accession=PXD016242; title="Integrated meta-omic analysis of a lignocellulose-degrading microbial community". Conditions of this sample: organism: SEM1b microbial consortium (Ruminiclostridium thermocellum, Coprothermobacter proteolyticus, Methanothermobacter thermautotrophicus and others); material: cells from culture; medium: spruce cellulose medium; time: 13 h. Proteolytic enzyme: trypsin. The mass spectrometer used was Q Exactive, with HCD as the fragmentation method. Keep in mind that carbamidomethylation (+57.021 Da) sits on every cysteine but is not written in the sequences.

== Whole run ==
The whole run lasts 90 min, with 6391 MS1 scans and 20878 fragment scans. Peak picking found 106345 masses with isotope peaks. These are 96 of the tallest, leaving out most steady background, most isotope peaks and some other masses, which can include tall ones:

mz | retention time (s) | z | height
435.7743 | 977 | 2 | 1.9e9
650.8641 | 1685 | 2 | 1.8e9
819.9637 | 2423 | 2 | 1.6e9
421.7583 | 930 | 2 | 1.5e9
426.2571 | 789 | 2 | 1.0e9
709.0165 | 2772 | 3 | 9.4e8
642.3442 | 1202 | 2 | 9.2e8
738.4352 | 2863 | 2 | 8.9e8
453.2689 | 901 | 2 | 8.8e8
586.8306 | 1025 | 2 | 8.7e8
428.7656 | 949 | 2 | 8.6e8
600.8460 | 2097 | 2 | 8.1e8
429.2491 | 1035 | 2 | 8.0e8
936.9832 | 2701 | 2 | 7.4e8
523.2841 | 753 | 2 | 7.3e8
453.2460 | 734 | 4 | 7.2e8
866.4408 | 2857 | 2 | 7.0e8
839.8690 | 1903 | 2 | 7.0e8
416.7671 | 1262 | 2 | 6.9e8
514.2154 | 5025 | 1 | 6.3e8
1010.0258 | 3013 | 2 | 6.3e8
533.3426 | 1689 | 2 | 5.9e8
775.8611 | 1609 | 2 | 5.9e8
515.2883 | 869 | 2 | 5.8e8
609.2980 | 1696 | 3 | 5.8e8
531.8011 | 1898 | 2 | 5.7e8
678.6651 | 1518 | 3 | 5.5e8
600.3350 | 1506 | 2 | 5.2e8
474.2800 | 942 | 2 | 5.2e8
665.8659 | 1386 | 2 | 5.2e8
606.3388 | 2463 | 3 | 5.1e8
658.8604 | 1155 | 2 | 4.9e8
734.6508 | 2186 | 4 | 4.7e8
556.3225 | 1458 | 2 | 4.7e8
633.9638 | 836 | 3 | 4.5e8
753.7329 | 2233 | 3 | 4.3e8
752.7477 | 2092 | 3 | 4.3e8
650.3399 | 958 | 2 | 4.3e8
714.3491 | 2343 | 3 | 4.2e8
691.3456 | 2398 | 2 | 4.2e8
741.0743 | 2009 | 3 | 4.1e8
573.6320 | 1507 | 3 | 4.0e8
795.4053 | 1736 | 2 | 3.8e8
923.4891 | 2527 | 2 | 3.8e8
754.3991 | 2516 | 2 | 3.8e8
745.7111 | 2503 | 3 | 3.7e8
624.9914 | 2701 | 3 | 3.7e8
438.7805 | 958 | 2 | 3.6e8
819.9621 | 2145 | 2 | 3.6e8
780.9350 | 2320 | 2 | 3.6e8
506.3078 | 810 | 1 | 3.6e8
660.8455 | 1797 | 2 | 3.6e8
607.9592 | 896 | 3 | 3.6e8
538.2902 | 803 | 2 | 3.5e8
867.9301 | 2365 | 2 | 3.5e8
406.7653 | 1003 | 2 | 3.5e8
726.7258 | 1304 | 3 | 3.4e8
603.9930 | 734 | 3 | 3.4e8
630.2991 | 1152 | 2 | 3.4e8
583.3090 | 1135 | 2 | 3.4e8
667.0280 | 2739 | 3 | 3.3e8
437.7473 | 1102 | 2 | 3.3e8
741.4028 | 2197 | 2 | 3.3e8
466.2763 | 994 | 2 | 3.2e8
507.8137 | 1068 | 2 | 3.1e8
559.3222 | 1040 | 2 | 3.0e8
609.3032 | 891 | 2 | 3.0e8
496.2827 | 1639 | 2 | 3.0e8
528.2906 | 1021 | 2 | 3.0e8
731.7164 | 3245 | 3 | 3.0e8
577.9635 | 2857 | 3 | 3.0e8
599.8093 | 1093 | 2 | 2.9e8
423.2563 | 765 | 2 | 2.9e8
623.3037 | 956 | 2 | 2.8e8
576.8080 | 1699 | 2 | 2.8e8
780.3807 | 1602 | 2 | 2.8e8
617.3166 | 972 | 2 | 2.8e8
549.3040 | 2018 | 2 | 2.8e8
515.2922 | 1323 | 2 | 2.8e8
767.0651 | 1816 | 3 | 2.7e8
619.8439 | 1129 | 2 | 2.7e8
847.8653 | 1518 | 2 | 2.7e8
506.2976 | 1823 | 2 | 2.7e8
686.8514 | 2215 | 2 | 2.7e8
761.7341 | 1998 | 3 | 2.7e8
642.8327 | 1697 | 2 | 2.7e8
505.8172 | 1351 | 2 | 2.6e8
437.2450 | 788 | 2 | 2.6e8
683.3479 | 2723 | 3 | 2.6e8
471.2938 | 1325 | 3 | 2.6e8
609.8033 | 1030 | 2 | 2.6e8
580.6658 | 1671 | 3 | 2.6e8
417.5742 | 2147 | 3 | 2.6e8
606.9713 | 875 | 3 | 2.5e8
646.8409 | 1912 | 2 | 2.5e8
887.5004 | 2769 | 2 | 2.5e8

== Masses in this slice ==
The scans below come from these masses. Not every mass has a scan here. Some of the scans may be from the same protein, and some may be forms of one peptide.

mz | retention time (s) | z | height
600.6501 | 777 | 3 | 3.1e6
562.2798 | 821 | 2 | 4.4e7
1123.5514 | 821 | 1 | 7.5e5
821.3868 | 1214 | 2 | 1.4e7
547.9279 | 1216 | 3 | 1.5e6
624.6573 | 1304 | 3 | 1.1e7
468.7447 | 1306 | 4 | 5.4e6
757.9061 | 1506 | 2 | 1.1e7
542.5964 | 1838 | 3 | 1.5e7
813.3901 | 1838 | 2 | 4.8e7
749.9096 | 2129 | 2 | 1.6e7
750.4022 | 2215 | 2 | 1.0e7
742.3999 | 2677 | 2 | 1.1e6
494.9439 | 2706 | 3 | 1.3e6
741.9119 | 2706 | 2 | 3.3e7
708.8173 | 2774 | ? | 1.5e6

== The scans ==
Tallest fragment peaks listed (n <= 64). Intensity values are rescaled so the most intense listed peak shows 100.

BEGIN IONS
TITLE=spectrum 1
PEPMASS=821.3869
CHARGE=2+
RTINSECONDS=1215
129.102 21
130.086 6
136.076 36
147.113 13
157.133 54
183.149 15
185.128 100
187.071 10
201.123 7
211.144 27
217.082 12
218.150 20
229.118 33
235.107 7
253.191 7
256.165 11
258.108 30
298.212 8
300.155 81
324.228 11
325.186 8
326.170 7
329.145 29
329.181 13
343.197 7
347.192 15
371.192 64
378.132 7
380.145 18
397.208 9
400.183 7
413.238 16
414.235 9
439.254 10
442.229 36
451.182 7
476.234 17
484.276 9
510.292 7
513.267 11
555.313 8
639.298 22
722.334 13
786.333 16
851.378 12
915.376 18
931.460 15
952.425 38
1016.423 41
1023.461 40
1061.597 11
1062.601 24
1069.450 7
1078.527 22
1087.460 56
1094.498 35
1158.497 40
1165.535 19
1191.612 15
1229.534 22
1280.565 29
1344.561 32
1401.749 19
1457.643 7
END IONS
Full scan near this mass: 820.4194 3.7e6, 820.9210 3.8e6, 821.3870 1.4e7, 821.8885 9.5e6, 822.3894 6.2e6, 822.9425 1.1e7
Candidate: LAIDAAATEM[+15.9949]YEEAK
Confidence: near certain
Peaks accounted for: y1-H2O (129.10); y1-NH3 (130.09); Imm-Y (136.08); y1 (147.11); a2 (157.13); b2 (185.13); internal-DA (187.07); y2-NH3 (201.12); y2 (218.15); internal-ID (229.12); internal-DAA (258.11); b3 (298.21); internal-AID (300.16); internal-DAAA (329.15); y3-H2O (329.18); y3 (347.19); internal-AIDA (371.19); internal-TEM[+15.9949] (378.13); b4 (413.24); y4 (476.23); b5 (484.28); b6 (555.31); y5 (639.30); y6-CH4SO (722.33); y6 (786.33); y7-CH4SO (851.38); y7 (915.38); y8-CH4SO (952.43); y8 (1016.42); y9-CH4SO (1023.46); y9-H2O (1069.45); y9 (1087.46); y10-CH4SO (1094.50); y10 (1158.50); y11-CH4SO (1165.54); y11 (1229.53); y12-CH4SO (1280.57); y12 (1344.56); y13 (1457.64)

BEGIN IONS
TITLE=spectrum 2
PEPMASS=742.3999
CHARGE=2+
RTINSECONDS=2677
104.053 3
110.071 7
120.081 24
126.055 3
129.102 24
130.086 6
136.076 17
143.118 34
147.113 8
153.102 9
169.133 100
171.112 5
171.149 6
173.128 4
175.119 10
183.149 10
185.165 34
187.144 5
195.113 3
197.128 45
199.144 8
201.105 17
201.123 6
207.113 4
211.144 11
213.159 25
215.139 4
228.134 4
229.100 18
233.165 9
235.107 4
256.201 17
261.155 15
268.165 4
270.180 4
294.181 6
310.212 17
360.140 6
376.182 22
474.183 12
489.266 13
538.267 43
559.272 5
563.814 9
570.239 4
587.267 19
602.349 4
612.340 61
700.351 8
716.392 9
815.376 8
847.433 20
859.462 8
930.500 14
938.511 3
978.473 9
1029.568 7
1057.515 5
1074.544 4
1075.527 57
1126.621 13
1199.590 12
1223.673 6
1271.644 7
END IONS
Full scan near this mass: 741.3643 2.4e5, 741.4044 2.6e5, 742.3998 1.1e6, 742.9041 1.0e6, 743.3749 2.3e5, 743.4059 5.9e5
Candidate: VLPVPMMNIIN[+0.9840]GGK
Confidence: toss-up
Other possibilities: VLPVPMMNILN[+0.9840]GGK [toss-up]
I/L variants: identical fragment masses.
Fragments explained for the leading candidate: Imm-M (104.05); y1-H2O (129.10); y1-NH3 (130.09); y1 (147.11); a2 (185.17); b2 (213.16); y3 (261.16); internal-PVP (294.18); b3 (310.21); internal-PMM (360.14); y4 (376.18); internal-PMMN (474.18); y5 (489.27); y10 2+ (538.27); internal-PMMNI (587.27); y6 (602.35); internal-PMMNII (700.35); y7 (716.39); y8 (847.43); y9 (978.47); y10 (1075.53); y12 (1271.64)

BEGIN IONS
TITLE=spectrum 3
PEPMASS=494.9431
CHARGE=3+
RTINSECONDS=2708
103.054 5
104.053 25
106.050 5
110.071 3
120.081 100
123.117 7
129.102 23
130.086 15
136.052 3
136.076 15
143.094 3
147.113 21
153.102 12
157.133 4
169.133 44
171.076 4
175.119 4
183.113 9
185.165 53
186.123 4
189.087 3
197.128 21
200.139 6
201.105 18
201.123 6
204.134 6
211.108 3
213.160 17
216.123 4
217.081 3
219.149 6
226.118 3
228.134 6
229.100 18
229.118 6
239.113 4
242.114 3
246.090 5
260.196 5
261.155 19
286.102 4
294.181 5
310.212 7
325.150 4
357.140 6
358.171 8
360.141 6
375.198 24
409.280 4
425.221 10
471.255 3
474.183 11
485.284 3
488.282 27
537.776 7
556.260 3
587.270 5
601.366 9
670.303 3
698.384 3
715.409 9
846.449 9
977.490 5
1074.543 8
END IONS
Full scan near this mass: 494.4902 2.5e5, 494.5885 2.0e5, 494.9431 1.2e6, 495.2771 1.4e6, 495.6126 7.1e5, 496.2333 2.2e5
Candidate: VLPVPMMNIINGGK
Confidence: likely
Other possibilities: VLPVPMMNILNGGK [long shot]
I/L variants: identical fragment masses.
Fragments explained for the leading candidate: Imm-M (104.05); y1-H2O (129.10); y1-NH3 (130.09); y1 (147.11); a2 (185.17); y2-H2O (186.12); y2 (204.13); b2 (213.16); y3 (261.16); internal-PVP (294.18); b3 (310.21); y4-NH3 (358.17); internal-PMM (360.14); y4 (375.20); b4 (409.28); internal-PVPM (425.22); y5-NH3 (471.26); internal-PMMN (474.18); y5 (488.28); y10 2+ (537.78); internal-PVPMM (556.26); internal-PMMNI (587.27); y6 (601.37); internal-PVPMMN (670.30); y7-NH3 (698.38); y7 (715.41); y8 (846.45); y9 (977.49); y10 (1074.54)

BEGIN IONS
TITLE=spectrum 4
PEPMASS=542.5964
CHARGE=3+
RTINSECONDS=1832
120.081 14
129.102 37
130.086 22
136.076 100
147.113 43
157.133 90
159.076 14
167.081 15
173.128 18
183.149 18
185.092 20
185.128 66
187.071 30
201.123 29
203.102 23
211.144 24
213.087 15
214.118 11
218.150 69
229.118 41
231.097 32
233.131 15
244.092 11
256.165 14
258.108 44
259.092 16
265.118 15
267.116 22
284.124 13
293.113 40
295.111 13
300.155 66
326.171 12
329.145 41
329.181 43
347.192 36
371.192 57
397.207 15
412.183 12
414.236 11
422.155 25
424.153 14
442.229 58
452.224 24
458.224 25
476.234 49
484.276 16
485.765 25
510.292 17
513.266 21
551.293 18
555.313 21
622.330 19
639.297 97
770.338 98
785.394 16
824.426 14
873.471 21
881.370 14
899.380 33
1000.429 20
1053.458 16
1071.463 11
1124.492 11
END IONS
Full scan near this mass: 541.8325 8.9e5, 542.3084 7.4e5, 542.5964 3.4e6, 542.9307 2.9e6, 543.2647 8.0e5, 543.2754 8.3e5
Compared with scan 1, the neutral mass is about 15.99 Da lighter. Shared peaks include that scan's b2, b5, b6, y1, y2, y3, y4 and y5. Shifted by that mass: scan 1's y6 to 770.34, y7 to 899.38, y8 to 1000.43, y9 to 1071.46.
Candidate: LAIDAAATEMYEEAK
Confidence: near certain
Peaks accounted for: y1-H2O (129.10); y1-NH3 (130.09); Imm-Y (136.08); y1 (147.11); a2 (157.13); internal-DA-CO (159.08); b2 (185.13); internal-DA (187.07); y2-NH3 (201.12); internal-TE-CO (203.10); internal-TE-H2O (213.09); internal-AAA (214.12); y2 (218.15); internal-ID (229.12); internal-TE (231.10); internal-DAA (258.11); internal-EE (259.09); internal-YE-CO (265.12); internal-MY-CO (267.12); internal-YE (293.11); internal-MY (295.11); internal-AID (300.16); internal-DAAA (329.15); y3-H2O (329.18); y3 (347.19); internal-AIDA (371.19); internal-YEE (422.16); internal-EMY (424.15); y4-H2O (458.22); y4 (476.23); b5 (484.28); b6 (555.31); y5 (639.30); y6 (770.34); y7-H2O (881.37); y7 (899.38); y8 (1000.43); y9-H2O (1053.46); y9 (1071.46); y10-H2O (1124.49)

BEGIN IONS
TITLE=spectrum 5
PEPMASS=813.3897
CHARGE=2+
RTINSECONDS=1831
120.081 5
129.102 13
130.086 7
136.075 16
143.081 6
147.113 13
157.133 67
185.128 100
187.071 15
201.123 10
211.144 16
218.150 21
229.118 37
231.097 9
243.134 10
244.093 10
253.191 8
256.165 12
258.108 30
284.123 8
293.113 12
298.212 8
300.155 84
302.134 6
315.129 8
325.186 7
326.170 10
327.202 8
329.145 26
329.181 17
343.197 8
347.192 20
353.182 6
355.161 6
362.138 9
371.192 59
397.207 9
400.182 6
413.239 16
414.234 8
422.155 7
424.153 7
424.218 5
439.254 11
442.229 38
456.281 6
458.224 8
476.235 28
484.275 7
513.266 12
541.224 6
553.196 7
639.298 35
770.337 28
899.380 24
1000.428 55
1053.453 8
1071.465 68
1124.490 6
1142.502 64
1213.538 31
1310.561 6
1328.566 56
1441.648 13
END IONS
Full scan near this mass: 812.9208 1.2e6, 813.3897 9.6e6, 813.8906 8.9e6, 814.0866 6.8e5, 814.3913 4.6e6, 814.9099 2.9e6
Same neutral mass as scan 4, in a different charge state and at about the same time. Recurring here: scan 4's y2, y3, y4, y5, y6, y7, y8 and y9.
Candidate: LAIDAAATEMYEEAK
Confidence: near certain
Peaks accounted for: y1-H2O (129.10); y1-NH3 (130.09); Imm-Y (136.08); internal-AA (143.08); y1 (147.11); a2 (157.13); b2 (185.13); internal-DA (187.07); y2-NH3 (201.12); y2 (218.15); internal-ID (229.12); internal-TE (231.10); internal-DAA (258.11); internal-ATE-H2O (284.12); internal-YE (293.11); b3 (298.21); internal-AID (300.16); internal-ATE (302.13); internal-DAAA (329.15); y3-H2O (329.18); y3 (347.19); internal-TEM (362.14); internal-AIDA (371.19); b4 (413.24); internal-YEE (422.16); internal-EMY (424.15); a5 (456.28); y4-H2O (458.22); y4 (476.24); b5 (484.28); internal-EMYE (553.20); y5 (639.30); y6 (770.34); y7 (899.38); y8 (1000.43); y9-H2O (1053.45); y9 (1071.47); y10-H2O (1124.49); y10 (1142.50); y11 (1213.54); y12-H2O (1310.56); y12 (1328.57); y13 (1441.65)

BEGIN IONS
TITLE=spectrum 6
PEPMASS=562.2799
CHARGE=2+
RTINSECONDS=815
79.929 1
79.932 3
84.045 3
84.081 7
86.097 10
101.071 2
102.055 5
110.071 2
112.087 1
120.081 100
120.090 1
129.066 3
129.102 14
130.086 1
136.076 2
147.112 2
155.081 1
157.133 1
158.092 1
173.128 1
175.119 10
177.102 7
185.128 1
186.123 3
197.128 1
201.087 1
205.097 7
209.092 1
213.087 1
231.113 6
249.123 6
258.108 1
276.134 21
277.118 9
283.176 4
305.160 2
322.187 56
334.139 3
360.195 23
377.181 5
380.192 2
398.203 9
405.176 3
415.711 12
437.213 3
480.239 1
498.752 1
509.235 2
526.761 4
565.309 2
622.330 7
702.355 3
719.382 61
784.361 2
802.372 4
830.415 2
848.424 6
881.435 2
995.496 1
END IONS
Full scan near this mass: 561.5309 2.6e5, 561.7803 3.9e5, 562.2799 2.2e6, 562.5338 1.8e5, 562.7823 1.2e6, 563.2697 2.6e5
Candidate: AGFEPGKDFR
Confidence: near certain
Peaks accounted for: Imm-E-H2O (84.05); Imm-K-NH3 (84.08); a2 (101.07); Imm-E (102.06); Imm-R-NH3 (112.09); Imm-F (120.08); b2 (129.07); internal-PG (155.08); y1-NH3 (158.09); y1 (175.12); internal-GF-CO (177.10); internal-GK (186.12); internal-GF (205.10); internal-FE-CO (249.12); b3 (276.13); internal-FE (277.12); internal-PGK (283.18); y2-NH3 (305.16); y2 (322.19); internal-GFE (334.14); y6 2+ (360.20); a4 (377.18); internal-PGKD (398.20); b4 (405.18); y7-H2O 2+ (415.71); y3 (437.21); y9 2+ (526.76); y4 (565.31); y5 (622.33); y6-NH3 (702.36); y6 (719.38); b8-H2O (784.36); b8 (802.37); y7-H2O (830.42); y7 (848.42); y8 (995.50)

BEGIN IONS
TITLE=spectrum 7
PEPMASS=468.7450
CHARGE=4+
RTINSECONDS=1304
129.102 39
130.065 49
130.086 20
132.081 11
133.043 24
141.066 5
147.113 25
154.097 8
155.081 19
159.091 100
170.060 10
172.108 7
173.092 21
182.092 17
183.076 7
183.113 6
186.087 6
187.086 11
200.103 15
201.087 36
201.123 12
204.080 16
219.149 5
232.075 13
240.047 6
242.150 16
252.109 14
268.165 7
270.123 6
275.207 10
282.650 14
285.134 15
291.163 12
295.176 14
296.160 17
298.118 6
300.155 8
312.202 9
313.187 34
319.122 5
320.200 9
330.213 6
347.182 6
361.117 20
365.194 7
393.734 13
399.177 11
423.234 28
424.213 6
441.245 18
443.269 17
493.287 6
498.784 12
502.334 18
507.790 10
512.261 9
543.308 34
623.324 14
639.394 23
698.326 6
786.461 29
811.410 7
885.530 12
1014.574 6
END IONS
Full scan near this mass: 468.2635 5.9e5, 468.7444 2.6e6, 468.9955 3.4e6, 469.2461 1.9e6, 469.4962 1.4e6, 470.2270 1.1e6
Candidate: QALQWCAEVFHNLKK
Confidence: near certain
Peaks accounted for: y1-H2O (129.10); y1-NH3 (130.09); Imm-C(cam) (133.04); y1 (147.11); Imm-W (159.09); a2 (172.11); internal-AE-CO (173.09); b2-H2O (182.09); b2-NH3 (183.08); b2 (200.10); internal-AE (201.09); internal-CA-CO (204.08); internal-CA (232.08); internal-LQ (242.15); internal-HN (252.11); y2 (275.21); internal-FH (285.13); b3-H2O (295.18); b3-NH3 (296.16); internal-AEV (300.16); b3 (313.19); y5 2+ (320.20); internal-CAE (361.12); internal-HNL (365.19); y6 2+ (393.73); internal-FHN (399.18); b4-H2O (423.23); b4 (441.25); y7 2+ (443.27); internal-HNLK (493.29); y8-H2O 2+ (498.78); y4 (502.33); y8 2+ (507.79); internal-FHNL (512.26); y9 2+ (543.31); y10 2+ (623.32); y5 (639.39); y6 (786.46); y7 (885.53); y8 (1014.57)

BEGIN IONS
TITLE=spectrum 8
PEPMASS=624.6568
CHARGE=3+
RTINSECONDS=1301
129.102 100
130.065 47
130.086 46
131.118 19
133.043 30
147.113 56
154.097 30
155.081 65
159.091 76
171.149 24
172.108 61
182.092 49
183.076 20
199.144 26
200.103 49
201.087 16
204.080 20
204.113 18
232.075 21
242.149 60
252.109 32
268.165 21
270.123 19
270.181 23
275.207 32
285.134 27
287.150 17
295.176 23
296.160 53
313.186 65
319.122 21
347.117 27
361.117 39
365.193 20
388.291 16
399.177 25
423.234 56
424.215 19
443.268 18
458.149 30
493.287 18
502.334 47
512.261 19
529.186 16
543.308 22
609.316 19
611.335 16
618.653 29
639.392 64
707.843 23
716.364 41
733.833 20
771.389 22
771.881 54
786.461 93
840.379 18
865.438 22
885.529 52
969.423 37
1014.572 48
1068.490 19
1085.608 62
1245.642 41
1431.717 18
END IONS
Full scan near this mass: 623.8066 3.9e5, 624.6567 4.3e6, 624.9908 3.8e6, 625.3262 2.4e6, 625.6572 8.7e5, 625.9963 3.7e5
The same neutral mass as scan 7, at another charge and at about the same time. Recurring here: scan 7's y2, y4, y5, y6, y7, y7 2+, y8 and y9 2+.
Candidate: QALQWCAEVFHNLKK
Confidence: near certain
Peaks accounted for: y1-H2O (129.10); y1-NH3 (130.09); Imm-C(cam) (133.04); y1 (147.11); Imm-W (159.09); a2 (172.11); b2-H2O (182.09); b2-NH3 (183.08); b2 (200.10); internal-AE (201.09); internal-CA-CO (204.08); internal-CA (232.08); internal-LQ (242.15); internal-HN (252.11); y2 (275.21); internal-FH (285.13); b3-H2O (295.18); b3-NH3 (296.16); b3 (313.19); internal-WC-CO (319.12); internal-WC (347.12); internal-CAE (361.12); internal-HNL (365.19); y3 (388.29); internal-FHN (399.18); b4-H2O (423.23); b4-NH3 (424.22); y7 2+ (443.27); internal-HNLK (493.29); y4 (502.33); internal-FHNL (512.26); y9 2+ (543.31); b5-H2O (609.32); precursor-H2O 3+ (618.65); y5 (639.39); y11-NH3 2+ (707.84); y11 2+ (716.36); b12-H2O 2+ (733.83); y12-H2O 2+ (771.39); y12-NH3 2+ (771.88); y6 (786.46); b7-H2O (840.38); y7 (885.53); b8-H2O (969.42); y8 (1014.57); b9-H2O (1068.49); y9 (1085.61); y10 (1245.64); y11 (1431.72)

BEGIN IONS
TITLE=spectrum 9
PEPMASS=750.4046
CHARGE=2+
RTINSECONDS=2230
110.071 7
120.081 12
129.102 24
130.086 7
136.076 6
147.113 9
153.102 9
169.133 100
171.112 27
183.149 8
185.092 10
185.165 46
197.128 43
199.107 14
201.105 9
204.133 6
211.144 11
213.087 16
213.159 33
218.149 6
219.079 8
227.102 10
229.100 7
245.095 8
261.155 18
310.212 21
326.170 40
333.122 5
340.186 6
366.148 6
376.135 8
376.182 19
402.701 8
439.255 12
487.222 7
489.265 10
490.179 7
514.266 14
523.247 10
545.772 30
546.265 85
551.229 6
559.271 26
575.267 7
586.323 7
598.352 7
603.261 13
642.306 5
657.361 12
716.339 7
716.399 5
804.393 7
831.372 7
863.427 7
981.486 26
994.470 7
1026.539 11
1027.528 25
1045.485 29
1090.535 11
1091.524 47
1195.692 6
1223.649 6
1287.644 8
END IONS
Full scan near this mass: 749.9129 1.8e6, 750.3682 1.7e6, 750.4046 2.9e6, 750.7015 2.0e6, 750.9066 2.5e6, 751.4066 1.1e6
Candidate: VLPVPMM[+15.9949]NIIN[+0.9840]GGK
Confidence: toss-up
Other possibilities: VLPVPMM[+15.9949]NILN[+0.9840]GGK [toss-up]
I/L variants: identical fragment masses.
Fragments explained for the leading candidate: y1-H2O (129.10); y1-NH3 (130.09); y1 (147.11); a2 (185.17); y2 (204.13); b2 (213.16); y3 (261.16); b3 (310.21); internal-PMM[+15.9949] (376.14); y4 (376.18); y5 (489.27); internal-PMM[+15.9949]N (490.18); y10-CH4SO 2+ (514.27); y10 2+ (546.27); internal-PMM[+15.9949]NI (603.26); y7 (716.40); y8 (863.43); y9 (994.47); y10-CH4SO (1027.53); y10 (1091.52); y12-CH4SO (1223.65); y12 (1287.64)

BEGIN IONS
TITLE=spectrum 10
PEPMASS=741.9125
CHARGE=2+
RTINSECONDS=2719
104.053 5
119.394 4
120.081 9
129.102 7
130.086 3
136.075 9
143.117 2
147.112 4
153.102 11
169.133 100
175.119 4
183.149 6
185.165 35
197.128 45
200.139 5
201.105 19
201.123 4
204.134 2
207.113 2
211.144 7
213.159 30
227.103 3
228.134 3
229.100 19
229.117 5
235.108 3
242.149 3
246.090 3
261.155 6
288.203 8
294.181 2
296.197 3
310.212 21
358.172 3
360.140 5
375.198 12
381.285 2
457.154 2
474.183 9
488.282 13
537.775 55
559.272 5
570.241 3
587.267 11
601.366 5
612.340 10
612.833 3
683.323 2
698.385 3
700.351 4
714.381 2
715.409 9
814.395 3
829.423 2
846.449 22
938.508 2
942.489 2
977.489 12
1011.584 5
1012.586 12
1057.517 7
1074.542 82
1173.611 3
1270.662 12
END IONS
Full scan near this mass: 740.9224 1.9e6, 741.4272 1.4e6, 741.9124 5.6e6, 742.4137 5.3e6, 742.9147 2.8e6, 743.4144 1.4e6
Candidate: VLPVPMMNIINGGK
Confidence: likely
Other possibilities: VLPVPMMNILNGGK [long shot]
I/L variants: identical fragment masses.
Fragments explained for the leading candidate: Imm-M (104.05); y1-H2O (129.10); y1-NH3 (130.09); y1 (147.11); internal-PV-CO (169.13); internal-LP-CO (183.15); a2 (185.17); internal-PV (197.13); internal-NI-CO (200.14); internal-PM-CO (201.11); y2 (204.13); internal-LP (211.14); b2 (213.16); internal-NI (228.13); internal-PM (229.10); internal-MN (246.09); y3 (261.16); internal-PVP (294.18); b3 (310.21); y4-NH3 (358.17); internal-PMM (360.14); y4 (375.20); internal-PMMN (474.18); y5 (488.28); y10 2+ (537.78); internal-PMMNI (587.27); y6 (601.37); y7-NH3 (698.39); internal-PMMNII (700.35); y7 (715.41); y8-NH3 (829.42); y8 (846.45); y9 (977.49); y10-NH3 (1057.52); y10 (1074.54); y11 (1173.61); y12 (1270.66)

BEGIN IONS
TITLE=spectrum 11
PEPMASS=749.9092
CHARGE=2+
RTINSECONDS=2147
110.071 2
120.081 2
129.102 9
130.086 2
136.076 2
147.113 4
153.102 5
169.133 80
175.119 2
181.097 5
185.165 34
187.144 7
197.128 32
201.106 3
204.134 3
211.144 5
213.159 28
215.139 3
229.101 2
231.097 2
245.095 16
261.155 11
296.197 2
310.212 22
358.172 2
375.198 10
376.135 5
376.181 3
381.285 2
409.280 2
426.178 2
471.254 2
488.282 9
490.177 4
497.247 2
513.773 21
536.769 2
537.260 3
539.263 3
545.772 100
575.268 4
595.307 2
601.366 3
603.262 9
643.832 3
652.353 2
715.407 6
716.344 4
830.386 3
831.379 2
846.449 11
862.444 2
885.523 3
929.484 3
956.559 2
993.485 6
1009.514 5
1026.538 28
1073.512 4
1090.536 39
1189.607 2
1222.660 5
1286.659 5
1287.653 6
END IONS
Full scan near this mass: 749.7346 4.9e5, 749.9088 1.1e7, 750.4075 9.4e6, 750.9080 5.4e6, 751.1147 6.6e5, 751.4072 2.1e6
Candidate: VLPVPM[+15.9949]MNIINGGK
Confidence: toss-up
Other possibilities: VLPVPMM[+15.9949]NIINGGK [long shot]; VLPVPM[+15.9949]MNILNGGK [long shot]
Fragments explained for the leading candidate: y1-H2O (129.10); y1-NH3 (130.09); y1 (147.11); internal-PV-CO (169.13); a2 (185.17); internal-PV (197.13); y2 (204.13); internal-LP (211.14); b2 (213.16); internal-PM[+15.9949] (245.10); y3 (261.16); b3 (310.21); y4-NH3 (358.17); y4 (375.20); internal-PM[+15.9949]M (376.14); a4 (381.29); b4 (409.28); y5-NH3 (471.25); y5 (488.28); internal-PM[+15.9949]MN (490.18); y9 2+ (497.25); y10-CH4SO 2+ (513.77); y10-NH3 2+ (537.26); y10 2+ (545.77); y11 2+ (595.31); y6 (601.37); internal-PM[+15.9949]MNI (603.26); y12 2+ (643.83); y7 (715.41); internal-PM[+15.9949]MNII (716.34); y8 (846.45); y9-CH4SO (929.48); y9 (993.49); y10-CH4SO (1026.54); y10-NH3 (1073.51); y10 (1090.54); y11 (1189.61); y12-CH4SO (1222.66); y12 (1286.66); y12 isotope (1287.65)

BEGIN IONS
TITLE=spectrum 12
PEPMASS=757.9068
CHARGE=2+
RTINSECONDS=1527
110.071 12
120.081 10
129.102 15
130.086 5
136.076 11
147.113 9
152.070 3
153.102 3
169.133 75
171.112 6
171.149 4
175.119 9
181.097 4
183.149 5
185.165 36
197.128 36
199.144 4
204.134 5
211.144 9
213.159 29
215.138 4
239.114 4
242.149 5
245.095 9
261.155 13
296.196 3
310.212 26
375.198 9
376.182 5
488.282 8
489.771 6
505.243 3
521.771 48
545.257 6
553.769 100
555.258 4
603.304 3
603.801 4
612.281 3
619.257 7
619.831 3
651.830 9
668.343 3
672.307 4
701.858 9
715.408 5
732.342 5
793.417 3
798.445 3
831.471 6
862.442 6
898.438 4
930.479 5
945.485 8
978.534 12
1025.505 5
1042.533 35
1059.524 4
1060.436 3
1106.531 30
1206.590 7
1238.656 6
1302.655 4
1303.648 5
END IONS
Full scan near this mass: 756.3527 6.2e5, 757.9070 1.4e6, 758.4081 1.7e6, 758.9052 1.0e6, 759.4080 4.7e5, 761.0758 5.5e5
Candidate: VLPVPM[+15.9949]M[+15.9949]NIINGGK
Confidence: likely
Other possibilities: VLPVPM[+15.9949]M[+15.9949]NILNGGK [long shot]
I/L variants: identical fragment masses.
Fragments explained for the leading candidate: y1-H2O (129.10); y1-NH3 (130.09); y1 (147.11); internal-PV-CO (169.13); internal-LP-CO (183.15); a2 (185.17); internal-PV (197.13); y2 (204.13); internal-LP (211.14); b2 (213.16); internal-PM[+15.9949] (245.10); y3 (261.16); b3 (310.21); y4 (375.20); y5 (488.28); y9 2+ (505.24); y10-CH4SO 2+ (521.77); y10-NH3 2+ (545.26); y10 2+ (553.77); y11 2+ (603.30); y11 2+ isotope (603.80); internal-PM[+15.9949]M[+15.9949]NI (619.26); y12-CH4SO 2+ (619.83); y12 2+ (651.83); y7 (715.41); internal-PM[+15.9949]M[+15.9949]NII (732.34); y8-CH4SO (798.45); y8 (862.44); y9-CH4SO (945.49); y10-CH4SO (1042.53); y10 (1106.53); y12-CH4SO (1238.66); y12 (1302.66); y12 isotope (1303.65)

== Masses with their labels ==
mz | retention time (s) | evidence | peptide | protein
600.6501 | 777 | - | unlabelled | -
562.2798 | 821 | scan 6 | AGFEPGKDFR | eno
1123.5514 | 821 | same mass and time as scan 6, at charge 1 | AGFEPGKDFR | eno
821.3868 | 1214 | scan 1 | LAIDAAATEM[+15.9949]YEEAK | eno
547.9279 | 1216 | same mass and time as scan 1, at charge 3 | LAIDAAATEM[+15.9949]YEEAK | eno
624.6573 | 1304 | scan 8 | QALQWCAEVFHNLKK | eno
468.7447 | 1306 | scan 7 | QALQWCAEVFHNLKK | eno
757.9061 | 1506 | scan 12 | VLPVPM[+15.9949]M[+15.9949]NIINGGK (I or L uncertain) | eno
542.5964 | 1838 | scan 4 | LAIDAAATEMYEEAK | eno
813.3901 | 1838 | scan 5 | LAIDAAATEMYEEAK | eno
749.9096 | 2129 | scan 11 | VLPVPM[+15.9949]MNIINGGK (site uncertain) | eno
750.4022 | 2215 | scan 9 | VLPVPMM[+15.9949]NIIN[+0.9840]GGK (I or L uncertain) | eno
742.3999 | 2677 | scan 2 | VLPVPMMNIIN[+0.9840]GGK (I or L uncertain) | eno
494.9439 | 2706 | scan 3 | VLPVPMMNIINGGK (I or L uncertain) | eno
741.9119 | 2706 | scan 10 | VLPVPMMNIINGGK (I or L uncertain) | eno
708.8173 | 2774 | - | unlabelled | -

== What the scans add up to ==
- Scans 1, 2, 3, 4, 5, 6, 7, 8, 9, 10, 11 and 12: 4 peptides of Enolase (eno, L7VLP4, Thermoclostridium stercorarium). These scans cover residues 143-156, 179-193 and 231-255 of its 438 residues.